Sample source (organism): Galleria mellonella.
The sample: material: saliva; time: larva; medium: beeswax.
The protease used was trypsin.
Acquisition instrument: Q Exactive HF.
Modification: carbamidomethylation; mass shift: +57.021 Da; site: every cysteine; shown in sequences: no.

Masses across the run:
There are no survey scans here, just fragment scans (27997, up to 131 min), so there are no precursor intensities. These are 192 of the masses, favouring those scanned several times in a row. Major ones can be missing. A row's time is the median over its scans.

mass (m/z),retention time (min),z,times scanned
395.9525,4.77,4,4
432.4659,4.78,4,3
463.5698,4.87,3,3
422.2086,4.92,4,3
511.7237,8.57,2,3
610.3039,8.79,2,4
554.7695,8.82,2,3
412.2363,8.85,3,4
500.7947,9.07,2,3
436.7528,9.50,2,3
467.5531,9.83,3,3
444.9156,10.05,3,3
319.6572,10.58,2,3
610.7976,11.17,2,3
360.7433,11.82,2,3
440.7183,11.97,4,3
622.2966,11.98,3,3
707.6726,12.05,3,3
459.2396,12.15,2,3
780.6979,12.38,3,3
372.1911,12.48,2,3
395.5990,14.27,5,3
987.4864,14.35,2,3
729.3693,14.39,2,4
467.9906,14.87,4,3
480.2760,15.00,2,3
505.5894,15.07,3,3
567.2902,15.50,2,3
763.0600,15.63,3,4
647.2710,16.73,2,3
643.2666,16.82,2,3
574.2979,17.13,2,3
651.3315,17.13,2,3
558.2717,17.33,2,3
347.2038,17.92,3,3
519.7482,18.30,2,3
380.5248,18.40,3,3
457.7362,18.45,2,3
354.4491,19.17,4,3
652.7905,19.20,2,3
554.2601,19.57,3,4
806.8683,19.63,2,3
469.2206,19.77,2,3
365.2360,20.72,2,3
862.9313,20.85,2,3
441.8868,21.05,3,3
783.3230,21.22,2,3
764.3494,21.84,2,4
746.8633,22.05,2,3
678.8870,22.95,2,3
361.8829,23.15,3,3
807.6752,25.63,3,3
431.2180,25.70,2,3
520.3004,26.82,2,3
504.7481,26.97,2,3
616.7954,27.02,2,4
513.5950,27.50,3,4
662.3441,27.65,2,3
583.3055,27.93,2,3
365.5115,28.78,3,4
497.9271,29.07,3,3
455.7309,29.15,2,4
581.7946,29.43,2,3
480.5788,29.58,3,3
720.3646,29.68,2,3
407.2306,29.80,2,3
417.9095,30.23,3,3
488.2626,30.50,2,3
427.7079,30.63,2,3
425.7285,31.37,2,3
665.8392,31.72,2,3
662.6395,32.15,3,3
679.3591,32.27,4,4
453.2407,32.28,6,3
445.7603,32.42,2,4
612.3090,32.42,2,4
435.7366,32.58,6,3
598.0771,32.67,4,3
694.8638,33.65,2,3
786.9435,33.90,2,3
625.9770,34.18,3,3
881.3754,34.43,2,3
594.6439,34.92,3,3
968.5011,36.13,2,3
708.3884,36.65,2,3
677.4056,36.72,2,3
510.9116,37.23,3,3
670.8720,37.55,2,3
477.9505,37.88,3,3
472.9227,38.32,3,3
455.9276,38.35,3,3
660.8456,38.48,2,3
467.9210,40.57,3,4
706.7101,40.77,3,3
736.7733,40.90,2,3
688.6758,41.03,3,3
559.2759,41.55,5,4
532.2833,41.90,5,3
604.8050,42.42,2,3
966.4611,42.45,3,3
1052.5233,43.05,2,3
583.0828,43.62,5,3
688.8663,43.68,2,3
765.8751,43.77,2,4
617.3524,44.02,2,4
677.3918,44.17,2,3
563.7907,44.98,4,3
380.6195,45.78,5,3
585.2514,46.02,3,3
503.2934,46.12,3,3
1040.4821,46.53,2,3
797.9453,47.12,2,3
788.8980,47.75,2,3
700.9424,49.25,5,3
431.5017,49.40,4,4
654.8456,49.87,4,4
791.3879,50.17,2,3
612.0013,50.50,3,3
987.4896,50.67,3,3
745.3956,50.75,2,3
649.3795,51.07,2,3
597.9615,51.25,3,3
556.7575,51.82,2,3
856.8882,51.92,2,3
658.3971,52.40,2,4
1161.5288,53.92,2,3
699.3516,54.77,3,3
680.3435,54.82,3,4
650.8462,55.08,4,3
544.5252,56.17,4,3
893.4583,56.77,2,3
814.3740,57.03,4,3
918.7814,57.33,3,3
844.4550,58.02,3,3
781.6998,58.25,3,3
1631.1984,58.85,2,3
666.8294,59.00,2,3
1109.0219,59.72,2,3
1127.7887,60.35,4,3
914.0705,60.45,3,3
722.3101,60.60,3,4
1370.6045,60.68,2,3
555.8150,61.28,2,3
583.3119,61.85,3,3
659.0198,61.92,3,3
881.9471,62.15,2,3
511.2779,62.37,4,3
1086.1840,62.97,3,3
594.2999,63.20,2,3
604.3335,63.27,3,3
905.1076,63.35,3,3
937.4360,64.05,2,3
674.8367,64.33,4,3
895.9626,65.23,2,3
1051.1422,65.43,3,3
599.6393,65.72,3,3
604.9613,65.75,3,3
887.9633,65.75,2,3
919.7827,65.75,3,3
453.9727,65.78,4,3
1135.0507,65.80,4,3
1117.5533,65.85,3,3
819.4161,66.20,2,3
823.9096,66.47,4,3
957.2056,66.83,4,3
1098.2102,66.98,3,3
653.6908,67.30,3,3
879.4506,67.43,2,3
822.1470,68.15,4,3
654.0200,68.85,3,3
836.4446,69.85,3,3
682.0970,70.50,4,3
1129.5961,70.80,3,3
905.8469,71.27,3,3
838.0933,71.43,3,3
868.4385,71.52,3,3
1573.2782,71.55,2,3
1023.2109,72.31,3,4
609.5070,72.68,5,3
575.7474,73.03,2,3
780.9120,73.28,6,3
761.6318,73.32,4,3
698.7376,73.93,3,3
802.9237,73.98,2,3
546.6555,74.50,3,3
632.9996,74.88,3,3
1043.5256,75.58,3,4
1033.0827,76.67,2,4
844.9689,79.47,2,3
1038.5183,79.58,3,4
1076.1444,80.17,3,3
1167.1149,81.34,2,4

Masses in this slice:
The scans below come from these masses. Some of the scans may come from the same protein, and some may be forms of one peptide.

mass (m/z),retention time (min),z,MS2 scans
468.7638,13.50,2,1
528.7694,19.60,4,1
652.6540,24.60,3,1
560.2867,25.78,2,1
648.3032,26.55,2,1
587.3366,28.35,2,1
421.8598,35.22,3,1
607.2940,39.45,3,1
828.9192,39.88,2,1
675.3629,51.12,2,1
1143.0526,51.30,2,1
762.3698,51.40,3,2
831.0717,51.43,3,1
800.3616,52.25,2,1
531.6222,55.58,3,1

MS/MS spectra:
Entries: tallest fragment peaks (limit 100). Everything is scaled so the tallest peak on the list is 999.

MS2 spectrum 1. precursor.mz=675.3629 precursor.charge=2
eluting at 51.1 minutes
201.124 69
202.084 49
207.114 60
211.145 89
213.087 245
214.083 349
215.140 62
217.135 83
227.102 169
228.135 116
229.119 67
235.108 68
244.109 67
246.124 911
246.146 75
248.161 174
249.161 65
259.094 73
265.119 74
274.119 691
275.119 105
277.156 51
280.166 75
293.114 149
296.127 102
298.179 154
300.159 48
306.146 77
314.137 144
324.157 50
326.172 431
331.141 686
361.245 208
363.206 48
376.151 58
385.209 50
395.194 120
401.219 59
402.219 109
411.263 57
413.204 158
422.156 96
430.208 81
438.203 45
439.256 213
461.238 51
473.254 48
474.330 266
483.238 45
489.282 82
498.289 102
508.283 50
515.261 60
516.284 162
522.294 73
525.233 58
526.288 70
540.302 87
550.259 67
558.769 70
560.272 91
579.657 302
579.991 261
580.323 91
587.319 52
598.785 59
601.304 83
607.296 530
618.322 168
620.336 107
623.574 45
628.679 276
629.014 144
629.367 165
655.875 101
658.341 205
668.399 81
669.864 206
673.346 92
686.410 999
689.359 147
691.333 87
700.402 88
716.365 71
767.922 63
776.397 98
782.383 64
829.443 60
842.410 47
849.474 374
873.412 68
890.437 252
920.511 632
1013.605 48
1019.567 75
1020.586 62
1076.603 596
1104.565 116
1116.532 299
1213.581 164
Candidates, best first: {"SWGVAYPDILTK": 0.99}
Labelled peaks:
* 228.135 = internal-GVA
* 246.124 = a2
* 248.161 = y2
* 274.119 = b2
* 326.172 = internal-PDI
* 331.141 = b3
* 361.245 = y3
* 376.151 = internal-YPD
* 430.208 = b4
* 439.256 = internal-PDIL
* 474.330 = y4
* 483.238 = b5-H2O
* 540.302 = internal-PDILT
* 668.399 = y6-H2O
* 686.410 = y6
* 849.474 = y7
* 920.511 = y8
* 1076.603 = y10
Likely interfering peptide: IAPISFALPPENSAETVNR [z=3] - y4 489.282, y5 618.322, b6 629.367, y6 689.359, b7 700.402, y8 890.437, y10 1116.532, y11 1213.581

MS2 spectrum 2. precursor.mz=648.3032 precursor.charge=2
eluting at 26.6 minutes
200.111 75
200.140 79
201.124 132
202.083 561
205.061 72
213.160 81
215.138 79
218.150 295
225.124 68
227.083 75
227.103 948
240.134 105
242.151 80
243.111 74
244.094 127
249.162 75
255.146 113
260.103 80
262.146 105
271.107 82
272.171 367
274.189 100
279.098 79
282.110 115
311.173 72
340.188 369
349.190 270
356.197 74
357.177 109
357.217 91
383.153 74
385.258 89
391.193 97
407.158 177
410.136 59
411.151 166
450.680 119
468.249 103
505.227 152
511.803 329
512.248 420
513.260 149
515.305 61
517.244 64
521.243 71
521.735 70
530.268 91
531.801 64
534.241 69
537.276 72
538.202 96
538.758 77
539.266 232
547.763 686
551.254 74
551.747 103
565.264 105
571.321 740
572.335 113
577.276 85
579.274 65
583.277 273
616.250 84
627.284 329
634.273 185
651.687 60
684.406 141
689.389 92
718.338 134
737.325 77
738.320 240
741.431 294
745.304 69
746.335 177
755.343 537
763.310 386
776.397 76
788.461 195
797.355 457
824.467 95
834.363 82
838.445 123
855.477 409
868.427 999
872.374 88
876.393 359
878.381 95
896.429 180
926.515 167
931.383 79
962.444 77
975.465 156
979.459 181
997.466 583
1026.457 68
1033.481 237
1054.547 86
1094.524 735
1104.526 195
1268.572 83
Candidates, best first: {"SNPELQDYMAK": 0.99}
Labelled peaks:
* 200.140 = y2-H2O
* 201.124 = y2-NH3
* 202.083 = b2
* 218.150 = y2
* 282.110 = b3-NH3
* 340.188 = internal-PEL
* 349.190 = y3
* 357.177 = internal-LQD
* 407.158 = internal-QDY
* 410.136 = internal-DYM
* 411.151 = b4-NH3
* 468.249 = internal-PELQ
* 512.248 = y4
* 538.202 = internal-QDYM
* 538.758 = y9-H2O++
* 547.763 = y9++
* 583.277 = internal-PELQD
* 627.284 = y5
* 737.325 = y6-H2O
* 738.320 = y6-NH3
* 746.335 = internal-PELQDY
* 755.343 = y6
* 868.427 = y7
* 979.459 = y8-H2O
* 997.466 = y8
* 1094.524 = y9
Likely interfering peptide: VTGGSGGCYAHVGYWESR [z=3] - y3 391.193, y4 577.276, y6 797.355, y7 896.429, y8 1033.481, y9 1104.526

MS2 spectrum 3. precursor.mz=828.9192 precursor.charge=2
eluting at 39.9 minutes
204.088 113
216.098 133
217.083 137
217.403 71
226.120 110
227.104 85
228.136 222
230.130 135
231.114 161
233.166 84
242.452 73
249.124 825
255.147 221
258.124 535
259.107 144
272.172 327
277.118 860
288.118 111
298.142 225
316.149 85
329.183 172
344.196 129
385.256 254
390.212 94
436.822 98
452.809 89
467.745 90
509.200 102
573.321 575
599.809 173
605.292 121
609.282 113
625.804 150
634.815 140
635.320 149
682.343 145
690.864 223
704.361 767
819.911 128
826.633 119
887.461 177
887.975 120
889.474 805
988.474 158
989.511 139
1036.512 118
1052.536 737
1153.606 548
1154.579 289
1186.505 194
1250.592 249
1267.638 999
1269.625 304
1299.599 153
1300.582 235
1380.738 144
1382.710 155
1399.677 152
Candidates, best first: no peptide assigned

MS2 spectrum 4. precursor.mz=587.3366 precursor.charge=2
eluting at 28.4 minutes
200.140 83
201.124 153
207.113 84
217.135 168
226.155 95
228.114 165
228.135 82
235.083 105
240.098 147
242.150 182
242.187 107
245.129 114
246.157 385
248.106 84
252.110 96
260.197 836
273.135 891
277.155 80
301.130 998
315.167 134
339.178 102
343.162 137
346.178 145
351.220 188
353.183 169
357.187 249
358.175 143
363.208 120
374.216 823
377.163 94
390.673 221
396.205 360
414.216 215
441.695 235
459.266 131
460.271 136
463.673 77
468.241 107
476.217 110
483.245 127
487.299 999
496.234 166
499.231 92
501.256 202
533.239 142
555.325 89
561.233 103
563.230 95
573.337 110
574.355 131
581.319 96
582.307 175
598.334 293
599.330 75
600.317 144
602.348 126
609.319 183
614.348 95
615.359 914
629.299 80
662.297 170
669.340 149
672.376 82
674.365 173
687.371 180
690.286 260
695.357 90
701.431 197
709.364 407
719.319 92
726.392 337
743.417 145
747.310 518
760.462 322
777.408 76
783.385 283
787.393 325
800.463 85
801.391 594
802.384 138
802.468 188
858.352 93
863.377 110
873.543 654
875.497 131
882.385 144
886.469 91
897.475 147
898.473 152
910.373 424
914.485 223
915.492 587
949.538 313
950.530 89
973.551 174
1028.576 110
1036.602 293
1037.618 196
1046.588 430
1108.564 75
Candidates, best first: {"HYISVSNILK": 0.99}
Labelled peaks:
* 242.187 = y2-H2O
* 260.197 = y2
* 273.135 = a2
* 301.130 = b2
* 315.167 = internal-SNI
* 396.205 = b3-H2O
* 414.216 = b3
* 574.355 = y5
* 582.307 = b5-H2O
* 600.317 = b5
* 669.340 = b6-H2O
* 760.462 = y7
* 783.385 = b7-H2O
* 801.391 = b7
* 873.543 = y8
* 914.485 = b8
* 1036.602 = y9

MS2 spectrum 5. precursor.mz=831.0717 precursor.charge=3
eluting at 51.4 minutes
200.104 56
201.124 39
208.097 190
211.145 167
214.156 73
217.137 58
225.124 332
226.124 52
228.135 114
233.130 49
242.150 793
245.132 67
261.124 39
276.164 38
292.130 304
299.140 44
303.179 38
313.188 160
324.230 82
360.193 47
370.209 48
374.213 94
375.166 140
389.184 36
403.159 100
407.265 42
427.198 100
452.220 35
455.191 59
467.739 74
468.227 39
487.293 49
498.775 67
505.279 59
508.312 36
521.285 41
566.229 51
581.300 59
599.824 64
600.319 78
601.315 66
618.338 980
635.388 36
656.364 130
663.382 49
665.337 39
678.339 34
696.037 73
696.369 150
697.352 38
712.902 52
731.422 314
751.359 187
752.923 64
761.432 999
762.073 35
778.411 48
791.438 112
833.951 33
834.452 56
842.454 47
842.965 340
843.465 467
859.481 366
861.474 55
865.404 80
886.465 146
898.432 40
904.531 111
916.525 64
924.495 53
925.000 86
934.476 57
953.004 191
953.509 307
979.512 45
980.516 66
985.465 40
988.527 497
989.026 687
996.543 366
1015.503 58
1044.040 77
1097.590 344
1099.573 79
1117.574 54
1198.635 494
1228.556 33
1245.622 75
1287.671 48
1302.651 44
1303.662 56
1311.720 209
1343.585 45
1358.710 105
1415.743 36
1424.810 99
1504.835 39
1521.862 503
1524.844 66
Candidates, best first: {"LNVFHWHIVDDQSFPYQSEK isolated at M+2": 0.35}
Labelled peaks:
* 228.135 = b2
* 467.739 = b7++
* 751.359 = y6
* 898.432 = y7
* 934.476 = b7
* 985.465 = y8
* 1228.556 = y10
* 1343.585 = y11

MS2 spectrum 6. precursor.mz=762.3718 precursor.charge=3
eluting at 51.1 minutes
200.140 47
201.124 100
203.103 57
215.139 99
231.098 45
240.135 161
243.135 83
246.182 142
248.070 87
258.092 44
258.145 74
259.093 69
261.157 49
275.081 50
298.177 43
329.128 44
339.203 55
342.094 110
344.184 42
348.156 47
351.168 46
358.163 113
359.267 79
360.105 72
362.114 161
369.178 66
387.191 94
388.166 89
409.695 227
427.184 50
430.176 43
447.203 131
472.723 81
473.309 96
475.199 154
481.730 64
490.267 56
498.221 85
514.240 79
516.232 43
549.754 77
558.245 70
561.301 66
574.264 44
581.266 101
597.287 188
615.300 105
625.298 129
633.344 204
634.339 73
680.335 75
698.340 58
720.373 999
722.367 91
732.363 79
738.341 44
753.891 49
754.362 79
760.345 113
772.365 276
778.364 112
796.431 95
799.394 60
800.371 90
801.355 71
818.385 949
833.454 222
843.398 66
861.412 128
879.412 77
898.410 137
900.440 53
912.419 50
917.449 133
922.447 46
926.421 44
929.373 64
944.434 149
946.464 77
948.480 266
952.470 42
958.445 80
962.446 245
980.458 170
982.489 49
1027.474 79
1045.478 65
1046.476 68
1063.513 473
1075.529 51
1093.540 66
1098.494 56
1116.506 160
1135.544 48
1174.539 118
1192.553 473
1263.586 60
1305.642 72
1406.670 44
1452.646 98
Candidates, best first: {"EKEEVYTTIEDDISCNIVK": 0.75}
Labelled peaks:
* 201.124 = internal-IS
* 203.103 = internal-TT
* 215.139 = internal-TI
* 231.098 = internal-EE-CO
* 240.135 = b2-H2O
* 243.135 = internal-IE
* 246.182 = y2
* 248.070 = internal-SC
* 258.145 = b2
* 259.093 = internal-EE
* 275.081 = internal-CN
* 342.094 = internal-EDD-H2O
* 344.184 = internal-TIE
* 358.163 = internal-EEV
* 359.267 = y3
* 360.105 = internal-EDD
* 362.114 = internal-SCN
* 369.178 = b3-H2O
* 387.191 = b3
* 388.166 = internal-CNI
* 473.309 = y4
* 475.199 = internal-ISCN
* 481.730 = b8-H2O++
* 498.221 = b4-H2O
* 516.232 = b4
* 597.287 = b5-H2O
* 615.300 = b5
* 633.344 = y5
* 720.373 = y6
* 754.362 = y13++
* 760.345 = b6-H2O
* 778.364 = b6
* 833.454 = y7
* 861.412 = b7-H2O
* 879.412 = b7
* 948.480 = y8
* 952.470 = a8
* 962.446 = b8-H2O
* 980.458 = b8
* 1046.476 = y9-NH3
* 1063.513 = y9
* 1075.529 = b9-H2O
* 1093.540 = b9
* 1174.539 = y10-H2O
* 1192.553 = y10
* 1305.642 = y11
* 1452.646 = b12

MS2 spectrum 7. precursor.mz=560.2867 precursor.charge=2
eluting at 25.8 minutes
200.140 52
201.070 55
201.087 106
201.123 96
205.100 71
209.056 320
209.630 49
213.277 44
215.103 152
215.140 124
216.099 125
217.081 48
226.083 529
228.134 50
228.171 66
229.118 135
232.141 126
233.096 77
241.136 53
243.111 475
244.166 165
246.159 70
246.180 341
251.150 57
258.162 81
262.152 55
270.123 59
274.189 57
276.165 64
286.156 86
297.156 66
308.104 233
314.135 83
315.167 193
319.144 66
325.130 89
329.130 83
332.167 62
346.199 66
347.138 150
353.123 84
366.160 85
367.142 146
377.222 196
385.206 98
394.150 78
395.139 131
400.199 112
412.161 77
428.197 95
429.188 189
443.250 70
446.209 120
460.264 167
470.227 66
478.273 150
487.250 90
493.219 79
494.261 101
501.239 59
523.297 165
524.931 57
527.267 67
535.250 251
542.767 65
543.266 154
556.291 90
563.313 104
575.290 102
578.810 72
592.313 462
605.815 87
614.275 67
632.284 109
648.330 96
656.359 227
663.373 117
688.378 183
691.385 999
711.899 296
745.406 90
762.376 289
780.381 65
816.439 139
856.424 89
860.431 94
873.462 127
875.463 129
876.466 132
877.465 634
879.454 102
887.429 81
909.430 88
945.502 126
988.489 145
Candidates, best first: {"NQWVNTMVK": 0.99}
Labelled peaks:
* 226.083 = b2-NH3
* 228.171 = y2-H2O
* 243.111 = b2
* 246.180 = y2
* 297.156 = internal-VNT-H2O
* 315.167 = internal-VNT
* 329.130 = internal-NTM-H2O
* 332.167 = internal-TMV
* 346.199 = y6++
* 347.138 = internal-NTM
* 377.222 = y3
* 400.199 = internal-WVN
* 412.161 = b3-NH3
* 429.188 = b3
* 446.209 = internal-VNTM
* 460.264 = y4-H2O
* 478.273 = y4
* 494.261 = y8-H2O++
* 575.290 = y5-NH3
* 592.313 = y5
* 691.385 = y6
* 860.431 = y7-NH3
* 877.465 = y7
* 988.489 = y8-NH3

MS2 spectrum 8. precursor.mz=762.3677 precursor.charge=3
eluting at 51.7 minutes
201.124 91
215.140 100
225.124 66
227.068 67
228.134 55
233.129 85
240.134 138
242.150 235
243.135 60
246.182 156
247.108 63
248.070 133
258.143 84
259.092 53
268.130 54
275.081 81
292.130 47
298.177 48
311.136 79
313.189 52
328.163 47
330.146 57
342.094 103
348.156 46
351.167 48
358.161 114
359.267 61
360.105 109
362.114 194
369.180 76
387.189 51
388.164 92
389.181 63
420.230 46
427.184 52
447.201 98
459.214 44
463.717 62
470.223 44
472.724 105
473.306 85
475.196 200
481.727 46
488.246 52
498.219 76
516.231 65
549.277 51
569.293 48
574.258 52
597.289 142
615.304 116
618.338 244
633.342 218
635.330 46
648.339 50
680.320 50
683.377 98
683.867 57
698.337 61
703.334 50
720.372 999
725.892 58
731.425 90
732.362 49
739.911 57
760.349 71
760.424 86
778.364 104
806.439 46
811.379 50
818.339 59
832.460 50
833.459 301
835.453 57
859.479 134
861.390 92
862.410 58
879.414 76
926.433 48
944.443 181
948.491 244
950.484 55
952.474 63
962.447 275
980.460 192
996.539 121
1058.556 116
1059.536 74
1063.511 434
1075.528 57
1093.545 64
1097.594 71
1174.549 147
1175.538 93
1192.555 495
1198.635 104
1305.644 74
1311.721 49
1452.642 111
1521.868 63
Candidates, best first: {"EKEEVYTTIEDDISCNIVK": 0.75}
Labelled peaks:
* 201.124 = internal-IS
* 215.140 = internal-TI
* 225.124 = internal-IE-H2O
* 228.134 = internal-NI
* 240.134 = b2-H2O
* 243.135 = internal-IE
* 246.182 = y2
* 248.070 = internal-SC
* 258.143 = b2
* 259.092 = internal-EE
* 275.081 = internal-CN
* 342.094 = internal-EDD-H2O
* 358.161 = internal-EEV
* 359.267 = y3
* 360.105 = internal-EDD
* 362.114 = internal-SCN
* 369.180 = b3-H2O
* 387.189 = b3
* 388.164 = internal-CNI
* 473.306 = y4
* 475.196 = internal-ISCN
* 481.727 = b8-H2O++
* 498.219 = b4-H2O
* 516.231 = b4
* 597.289 = b5-H2O
* 615.304 = b5
* 633.342 = y5
* 720.372 = y6
* 760.349 = b6-H2O
* 778.364 = b6
* 833.459 = y7
* 879.414 = b7
* 948.491 = y8
* 962.447 = b8-H2O
* 980.460 = b8
* 1063.511 = y9
* 1075.528 = b9-H2O
* 1093.545 = b9
* 1174.549 = y10-H2O
* 1175.538 = y10-NH3
* 1192.555 = y10
* 1305.644 = y11
* 1452.642 = b12

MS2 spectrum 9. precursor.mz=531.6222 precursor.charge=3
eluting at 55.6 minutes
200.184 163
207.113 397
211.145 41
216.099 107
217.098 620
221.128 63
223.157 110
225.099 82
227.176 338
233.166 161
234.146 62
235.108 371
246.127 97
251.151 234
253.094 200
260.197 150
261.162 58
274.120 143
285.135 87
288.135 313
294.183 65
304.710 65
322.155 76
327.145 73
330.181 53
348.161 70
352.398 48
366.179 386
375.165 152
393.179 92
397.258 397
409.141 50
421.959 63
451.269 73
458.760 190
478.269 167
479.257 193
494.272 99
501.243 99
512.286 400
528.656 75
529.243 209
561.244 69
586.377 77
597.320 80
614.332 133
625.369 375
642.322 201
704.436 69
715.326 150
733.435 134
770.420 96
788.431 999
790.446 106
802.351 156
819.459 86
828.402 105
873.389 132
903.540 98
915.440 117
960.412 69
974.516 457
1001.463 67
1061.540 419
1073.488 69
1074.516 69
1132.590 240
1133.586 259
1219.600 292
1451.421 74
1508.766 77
Candidates, best first: {"LIFSASWYLDHIK": 0.99}
Labelled peaks:
* 227.176 = b2
* 260.197 = y2
* 366.179 = internal-LDH
* 393.179 = internal-FSAS
* 397.258 = y3
* 494.272 = y4-H2O
* 512.286 = y4
* 529.243 = internal-YLDH
* 625.369 = y5
* 770.420 = y6-H2O
* 788.431 = y6
* 974.516 = y7
* 1061.540 = y8
* 1132.590 = y9
* 1133.586 = y9 isotope
* 1219.600 = y10

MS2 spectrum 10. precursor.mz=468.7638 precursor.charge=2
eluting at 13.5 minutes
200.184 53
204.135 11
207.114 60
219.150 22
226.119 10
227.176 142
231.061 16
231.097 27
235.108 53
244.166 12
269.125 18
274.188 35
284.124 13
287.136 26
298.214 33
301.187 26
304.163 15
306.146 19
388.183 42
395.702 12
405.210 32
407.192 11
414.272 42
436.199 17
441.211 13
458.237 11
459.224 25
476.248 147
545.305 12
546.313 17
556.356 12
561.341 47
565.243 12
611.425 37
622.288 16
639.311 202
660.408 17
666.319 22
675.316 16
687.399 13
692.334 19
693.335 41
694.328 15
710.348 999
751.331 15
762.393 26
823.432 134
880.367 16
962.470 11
Candidates, best first: {"IIAYATER": 0.99}
Labelled peaks:
* 207.114 = internal-AY-CO
* 227.176 = b2
* 231.097 = internal-TE
* 235.108 = internal-AY
* 287.136 = y2-NH3
* 298.214 = b3
* 304.163 = y2
* 306.146 = internal-AYA
* 388.183 = y3-NH3
* 405.210 = y3
* 407.192 = internal-AYAT
* 458.237 = y4-H2O
* 459.224 = y4-NH3
* 476.248 = y4
* 622.288 = y5-NH3
* 639.311 = y5
* 692.334 = y6-H2O
* 710.348 = y6
* 823.432 = y7

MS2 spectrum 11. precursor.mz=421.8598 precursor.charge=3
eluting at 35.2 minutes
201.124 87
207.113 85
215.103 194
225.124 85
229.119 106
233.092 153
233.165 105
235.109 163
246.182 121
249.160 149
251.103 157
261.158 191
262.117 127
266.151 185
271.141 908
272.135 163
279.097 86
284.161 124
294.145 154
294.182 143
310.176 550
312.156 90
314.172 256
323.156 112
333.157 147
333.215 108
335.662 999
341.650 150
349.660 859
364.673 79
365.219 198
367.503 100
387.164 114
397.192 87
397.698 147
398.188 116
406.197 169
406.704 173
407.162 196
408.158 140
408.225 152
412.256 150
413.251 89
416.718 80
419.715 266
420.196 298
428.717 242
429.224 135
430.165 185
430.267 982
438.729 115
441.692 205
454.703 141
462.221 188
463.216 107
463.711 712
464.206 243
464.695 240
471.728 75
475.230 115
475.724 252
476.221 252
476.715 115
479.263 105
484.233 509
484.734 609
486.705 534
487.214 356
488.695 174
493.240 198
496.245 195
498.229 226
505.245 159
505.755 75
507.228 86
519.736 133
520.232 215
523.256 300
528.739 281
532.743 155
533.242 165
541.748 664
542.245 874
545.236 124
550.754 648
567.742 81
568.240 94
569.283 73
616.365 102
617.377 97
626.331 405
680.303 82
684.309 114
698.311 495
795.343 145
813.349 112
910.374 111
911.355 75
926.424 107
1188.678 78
Candidates, best first: unidentified

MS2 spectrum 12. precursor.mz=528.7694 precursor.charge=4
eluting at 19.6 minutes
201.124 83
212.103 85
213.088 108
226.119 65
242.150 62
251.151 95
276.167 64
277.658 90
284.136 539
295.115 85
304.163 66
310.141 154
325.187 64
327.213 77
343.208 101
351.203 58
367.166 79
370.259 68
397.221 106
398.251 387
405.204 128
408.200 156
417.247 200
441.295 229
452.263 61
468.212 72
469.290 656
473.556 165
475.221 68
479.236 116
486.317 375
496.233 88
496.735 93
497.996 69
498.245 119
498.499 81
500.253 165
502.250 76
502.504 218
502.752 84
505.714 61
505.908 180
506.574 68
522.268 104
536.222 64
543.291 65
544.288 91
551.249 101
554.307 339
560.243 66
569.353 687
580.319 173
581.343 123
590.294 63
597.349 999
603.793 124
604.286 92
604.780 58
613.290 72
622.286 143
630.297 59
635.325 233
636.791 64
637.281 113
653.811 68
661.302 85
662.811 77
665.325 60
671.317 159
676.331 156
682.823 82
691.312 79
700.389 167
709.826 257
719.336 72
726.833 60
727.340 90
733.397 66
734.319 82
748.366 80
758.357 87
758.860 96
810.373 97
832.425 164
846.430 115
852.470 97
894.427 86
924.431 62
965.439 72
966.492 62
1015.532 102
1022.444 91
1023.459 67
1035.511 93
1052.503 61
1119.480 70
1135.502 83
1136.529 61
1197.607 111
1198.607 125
Candidates, best first: {"RGIAAQPPN[+0.9840]GPSACVTHIHQ": 0.98}
Labelled peaks:
* 242.150 = internal-GIA
* 284.136 = y2
* 310.141 = internal-PPN[+0.9840]
* 327.213 = b3
* 370.259 = a4
* 397.221 = y3
* 398.251 = b4
* 441.295 = a5
* 452.263 = b5-NH3
* 469.290 = b5
* 473.556 = y13+++
* 505.908 = y14+++
* 522.268 = b11-NH3++
* 551.249 = internal-PPN[+0.9840]GPS
* 569.353 = a6
* 580.319 = b6-NH3
* 597.349 = b6
* 603.793 = y11++
* 635.325 = y5
* 661.302 = y12++
* 709.826 = y13++
* 758.357 = y14++
* 758.860 = y14++ isotope
* 894.427 = y7
* 1052.503 = y9

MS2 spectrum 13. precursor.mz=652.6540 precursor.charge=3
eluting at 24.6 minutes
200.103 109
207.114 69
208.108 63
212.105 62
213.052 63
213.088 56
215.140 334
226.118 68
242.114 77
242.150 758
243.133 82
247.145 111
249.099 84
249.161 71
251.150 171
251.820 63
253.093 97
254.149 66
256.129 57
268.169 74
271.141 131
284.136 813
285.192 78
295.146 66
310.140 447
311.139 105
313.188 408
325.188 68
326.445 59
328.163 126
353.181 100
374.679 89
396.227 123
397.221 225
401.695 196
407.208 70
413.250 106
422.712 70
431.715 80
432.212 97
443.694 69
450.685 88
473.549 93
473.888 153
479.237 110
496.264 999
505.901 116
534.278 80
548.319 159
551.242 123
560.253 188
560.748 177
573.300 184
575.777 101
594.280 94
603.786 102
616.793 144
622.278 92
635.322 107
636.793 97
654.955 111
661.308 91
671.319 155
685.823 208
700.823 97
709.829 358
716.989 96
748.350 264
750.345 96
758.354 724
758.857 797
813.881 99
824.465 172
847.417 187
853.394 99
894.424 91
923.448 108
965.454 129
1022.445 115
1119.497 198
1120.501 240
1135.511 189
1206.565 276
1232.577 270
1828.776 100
Compared with scan 12, this peptide measures about 156.11 Da lighter. Recurring here: that scan's y2, y3, y5, y7, y11++, y12++, y13++ and y14++. Shifted by that mass: scan 12's b4 to 242.150 (b3 here), b5 to 313.188 (b4 here).
Candidates, best first: {"GIAAQPPN[+0.9840]GPSACVTHIHQ": 0.98}
Labelled peaks:
* 242.114 = internal-GPS
* 242.150 = b3
* 256.129 = internal-PSA
* 271.141 = internal-AAQ
* 284.136 = y2
* 285.192 = a4
* 310.140 = internal-PPN[+0.9840]
* 313.188 = b4
* 397.221 = y3
* 534.278 = y4
* 551.242 = internal-PPN[+0.9840]GPS
* 603.786 = y11++
* 635.322 = y5
* 661.308 = y12++
* 700.823 = y13-H2O++
* 709.829 = y13++
* 758.354 = y14++
* 758.857 = y14++ isotope
* 813.881 = y15-NH3++
* 894.424 = y7
* 965.454 = y8
* 1206.565 = y11

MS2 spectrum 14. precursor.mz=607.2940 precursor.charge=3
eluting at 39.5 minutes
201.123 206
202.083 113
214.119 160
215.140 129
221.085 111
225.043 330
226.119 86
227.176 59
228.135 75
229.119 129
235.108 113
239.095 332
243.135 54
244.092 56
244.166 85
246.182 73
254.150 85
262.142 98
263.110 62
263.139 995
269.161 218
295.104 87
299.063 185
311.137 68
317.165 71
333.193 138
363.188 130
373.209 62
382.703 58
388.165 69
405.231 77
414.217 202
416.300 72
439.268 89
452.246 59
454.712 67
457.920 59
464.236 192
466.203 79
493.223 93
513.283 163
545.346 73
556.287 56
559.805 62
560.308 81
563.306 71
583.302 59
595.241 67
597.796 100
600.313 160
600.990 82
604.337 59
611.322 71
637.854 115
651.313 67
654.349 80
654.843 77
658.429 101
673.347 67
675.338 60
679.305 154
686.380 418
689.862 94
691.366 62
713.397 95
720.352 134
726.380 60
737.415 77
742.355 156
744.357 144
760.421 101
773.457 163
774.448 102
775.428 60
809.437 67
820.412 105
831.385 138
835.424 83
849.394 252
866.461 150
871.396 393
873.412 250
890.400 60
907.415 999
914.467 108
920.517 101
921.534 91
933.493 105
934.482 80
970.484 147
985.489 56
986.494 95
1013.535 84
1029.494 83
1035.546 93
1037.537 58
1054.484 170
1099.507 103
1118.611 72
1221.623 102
Candidates, best first: {"YLHVGGDEVELNCWK isolated at M+1": 0.90}
Labelled peaks:
* 333.193 = y2
* 414.217 = b3
* 493.223 = y3
* 513.283 = b4
* 597.796 = b11-H2O++
* 720.352 = y5
* 742.355 = b7
* 831.385 = y6-H2O
* 849.394 = y6
* 871.396 = b8
* 1099.507 = b10

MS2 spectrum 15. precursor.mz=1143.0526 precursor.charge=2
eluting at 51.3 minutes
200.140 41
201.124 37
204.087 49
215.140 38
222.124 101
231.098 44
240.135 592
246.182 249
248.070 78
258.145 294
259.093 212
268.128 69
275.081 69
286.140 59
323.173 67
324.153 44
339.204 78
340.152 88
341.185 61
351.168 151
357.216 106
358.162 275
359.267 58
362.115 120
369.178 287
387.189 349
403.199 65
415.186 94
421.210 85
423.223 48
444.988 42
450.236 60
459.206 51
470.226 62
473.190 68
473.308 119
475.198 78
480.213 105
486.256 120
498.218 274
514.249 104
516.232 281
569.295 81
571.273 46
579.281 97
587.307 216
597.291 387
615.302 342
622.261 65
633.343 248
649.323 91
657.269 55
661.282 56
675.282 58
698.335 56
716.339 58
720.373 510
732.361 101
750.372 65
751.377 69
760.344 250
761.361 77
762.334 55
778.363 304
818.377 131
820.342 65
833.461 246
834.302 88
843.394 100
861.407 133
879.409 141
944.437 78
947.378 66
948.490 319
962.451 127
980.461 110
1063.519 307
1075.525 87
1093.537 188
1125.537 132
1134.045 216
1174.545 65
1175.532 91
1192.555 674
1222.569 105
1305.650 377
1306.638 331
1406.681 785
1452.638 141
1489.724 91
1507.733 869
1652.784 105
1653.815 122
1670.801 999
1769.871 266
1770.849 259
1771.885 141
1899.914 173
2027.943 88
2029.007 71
Candidates, best first: {"EKEEVYTTIEDDISCNIVK": 0.75}
Labelled peaks:
* 201.124 = internal-IS
* 215.140 = internal-TI
* 231.098 = internal-EE-CO
* 240.135 = b2-H2O
* 246.182 = y2
* 248.070 = internal-SC
* 258.145 = b2
* 259.093 = internal-EE
* 275.081 = internal-CN
* 340.152 = internal-EEV-H2O
* 358.162 = internal-EEV
* 359.267 = y3
* 362.115 = internal-SCN
* 369.178 = b3-H2O
* 387.189 = b3
* 459.206 = internal-TIED
* 473.190 = internal-IEDD
* 473.308 = y4
* 475.198 = internal-ISCN
* 486.256 = internal-KEEV
* 498.218 = b4-H2O
* 516.232 = b4
* 587.307 = a5
* 597.291 = b5-H2O
* 615.302 = b5
* 633.343 = y5
* 720.373 = y6
* 750.372 = a6
* 760.344 = b6-H2O
* 778.363 = b6
* 818.377 = b14-NH3++
* 833.461 = y7
* 861.407 = b7-H2O
* 879.409 = b7
* 948.490 = y8
* 962.451 = b8-H2O
* 980.461 = b8
* 1063.519 = y9
* 1075.525 = b9-H2O
* 1093.537 = b9
* 1134.045 = precursor-H2O++
* 1174.545 = y10-H2O
* 1175.532 = y10-NH3
* 1192.555 = y10
* 1222.569 = b10
* 1305.650 = y11
* 1406.681 = y12
* 1452.638 = b12
* 1489.724 = y13-H2O
* 1507.733 = y13
* 1652.784 = b14
* 1670.801 = y14
* 1769.871 = y15
* 2027.943 = y17

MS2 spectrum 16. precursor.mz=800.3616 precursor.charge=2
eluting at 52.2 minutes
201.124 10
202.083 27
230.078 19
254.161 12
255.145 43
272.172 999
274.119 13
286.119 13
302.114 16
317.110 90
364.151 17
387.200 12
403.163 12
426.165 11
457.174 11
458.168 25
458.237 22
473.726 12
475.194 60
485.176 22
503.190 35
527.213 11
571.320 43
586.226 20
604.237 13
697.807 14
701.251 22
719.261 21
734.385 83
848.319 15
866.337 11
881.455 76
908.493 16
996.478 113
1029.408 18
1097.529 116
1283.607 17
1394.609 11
Candidates, best first: {"SGGDWTDFYIADPR": 0.99}
Labelled peaks:
* 202.083 = b3
* 230.078 = internal-GGD
* 254.161 = y2-H2O
* 255.145 = y2-NH3
* 272.172 = y2
* 274.119 = internal-DW-CO
* 302.114 = internal-DW
* 317.110 = b4
* 364.151 = internal-TDF
* 387.200 = y3
* 403.163 = internal-DWT
* 426.165 = internal-DFY
* 458.237 = y4
* 475.194 = a5
* 485.176 = b5-H2O
* 503.190 = b5
* 527.213 = internal-TDFY
* 571.320 = y5
* 586.226 = b6-H2O
* 604.237 = b6
* 701.251 = b7-H2O
* 719.261 = b7
* 734.385 = y6
* 848.319 = b8-H2O
* 866.337 = b8
* 881.455 = y7
* 996.478 = y8
* 1097.529 = y9
* 1283.607 = y10

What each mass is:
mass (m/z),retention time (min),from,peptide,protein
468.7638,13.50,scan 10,IIAYATER,Beta-hexosaminidase (A0A6J1WWZ0)
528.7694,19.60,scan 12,RGIAAQPPN[+0.9840]GPSACVTHIHQ,Beta-hexosaminidase (A0A6J1WWZ0)
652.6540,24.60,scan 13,GIAAQPPN[+0.9840]GPSACVTHIHQ,Beta-hexosaminidase (A0A6J1WWZ0)
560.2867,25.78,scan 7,NQWVNTMVK,Beta-hexosaminidase (A0A6J1WWZ0)
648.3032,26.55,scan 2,SNPELQDYMAK,Beta-hexosaminidase (A0A6J1WWZ0)
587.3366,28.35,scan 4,HYISVSNILK,Beta-hexosaminidase (A0A6J1WWZ0)
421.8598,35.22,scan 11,unknown,-
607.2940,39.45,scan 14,YLHVGGDEVELNCWK isolated at M+1,Beta-hexosaminidase (A0A6J1WWZ0)
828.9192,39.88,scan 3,unknown,-
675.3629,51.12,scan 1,SWGVAYPDILTK,Beta-hexosaminidase (A0A6J1WWZ0)
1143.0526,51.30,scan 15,EKEEVYTTIEDDISCNIVK (uncertain),-
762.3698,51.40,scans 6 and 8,EKEEVYTTIEDDISCNIVK (uncertain),-
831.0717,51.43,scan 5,LNVFHWHIVDDQSFPYQSEK isolated at M+2 (only a guess),"Beta-hexosaminidase (A0A6J1WWZ0), if the peptide is right"
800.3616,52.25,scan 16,SGGDWTDFYIADPR,Beta-hexosaminidase (A0A6J1WWZ0)
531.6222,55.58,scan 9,LIFSASWYLDHIK,Beta-hexosaminidase (A0A6J1WWZ0)

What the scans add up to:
- Scans 1, 2, 4, 7, 9, 10, 12, 13, 14 and 16: 10 peptides of Beta-hexosaminidase (LOC113519915, A0A6J1WWZ0). These scans cover residues 203-212, 265-272, 288-299, 338-363, 413-421, 429-455 and 536-555 of its 555 residues. Scan 5 may belong here too.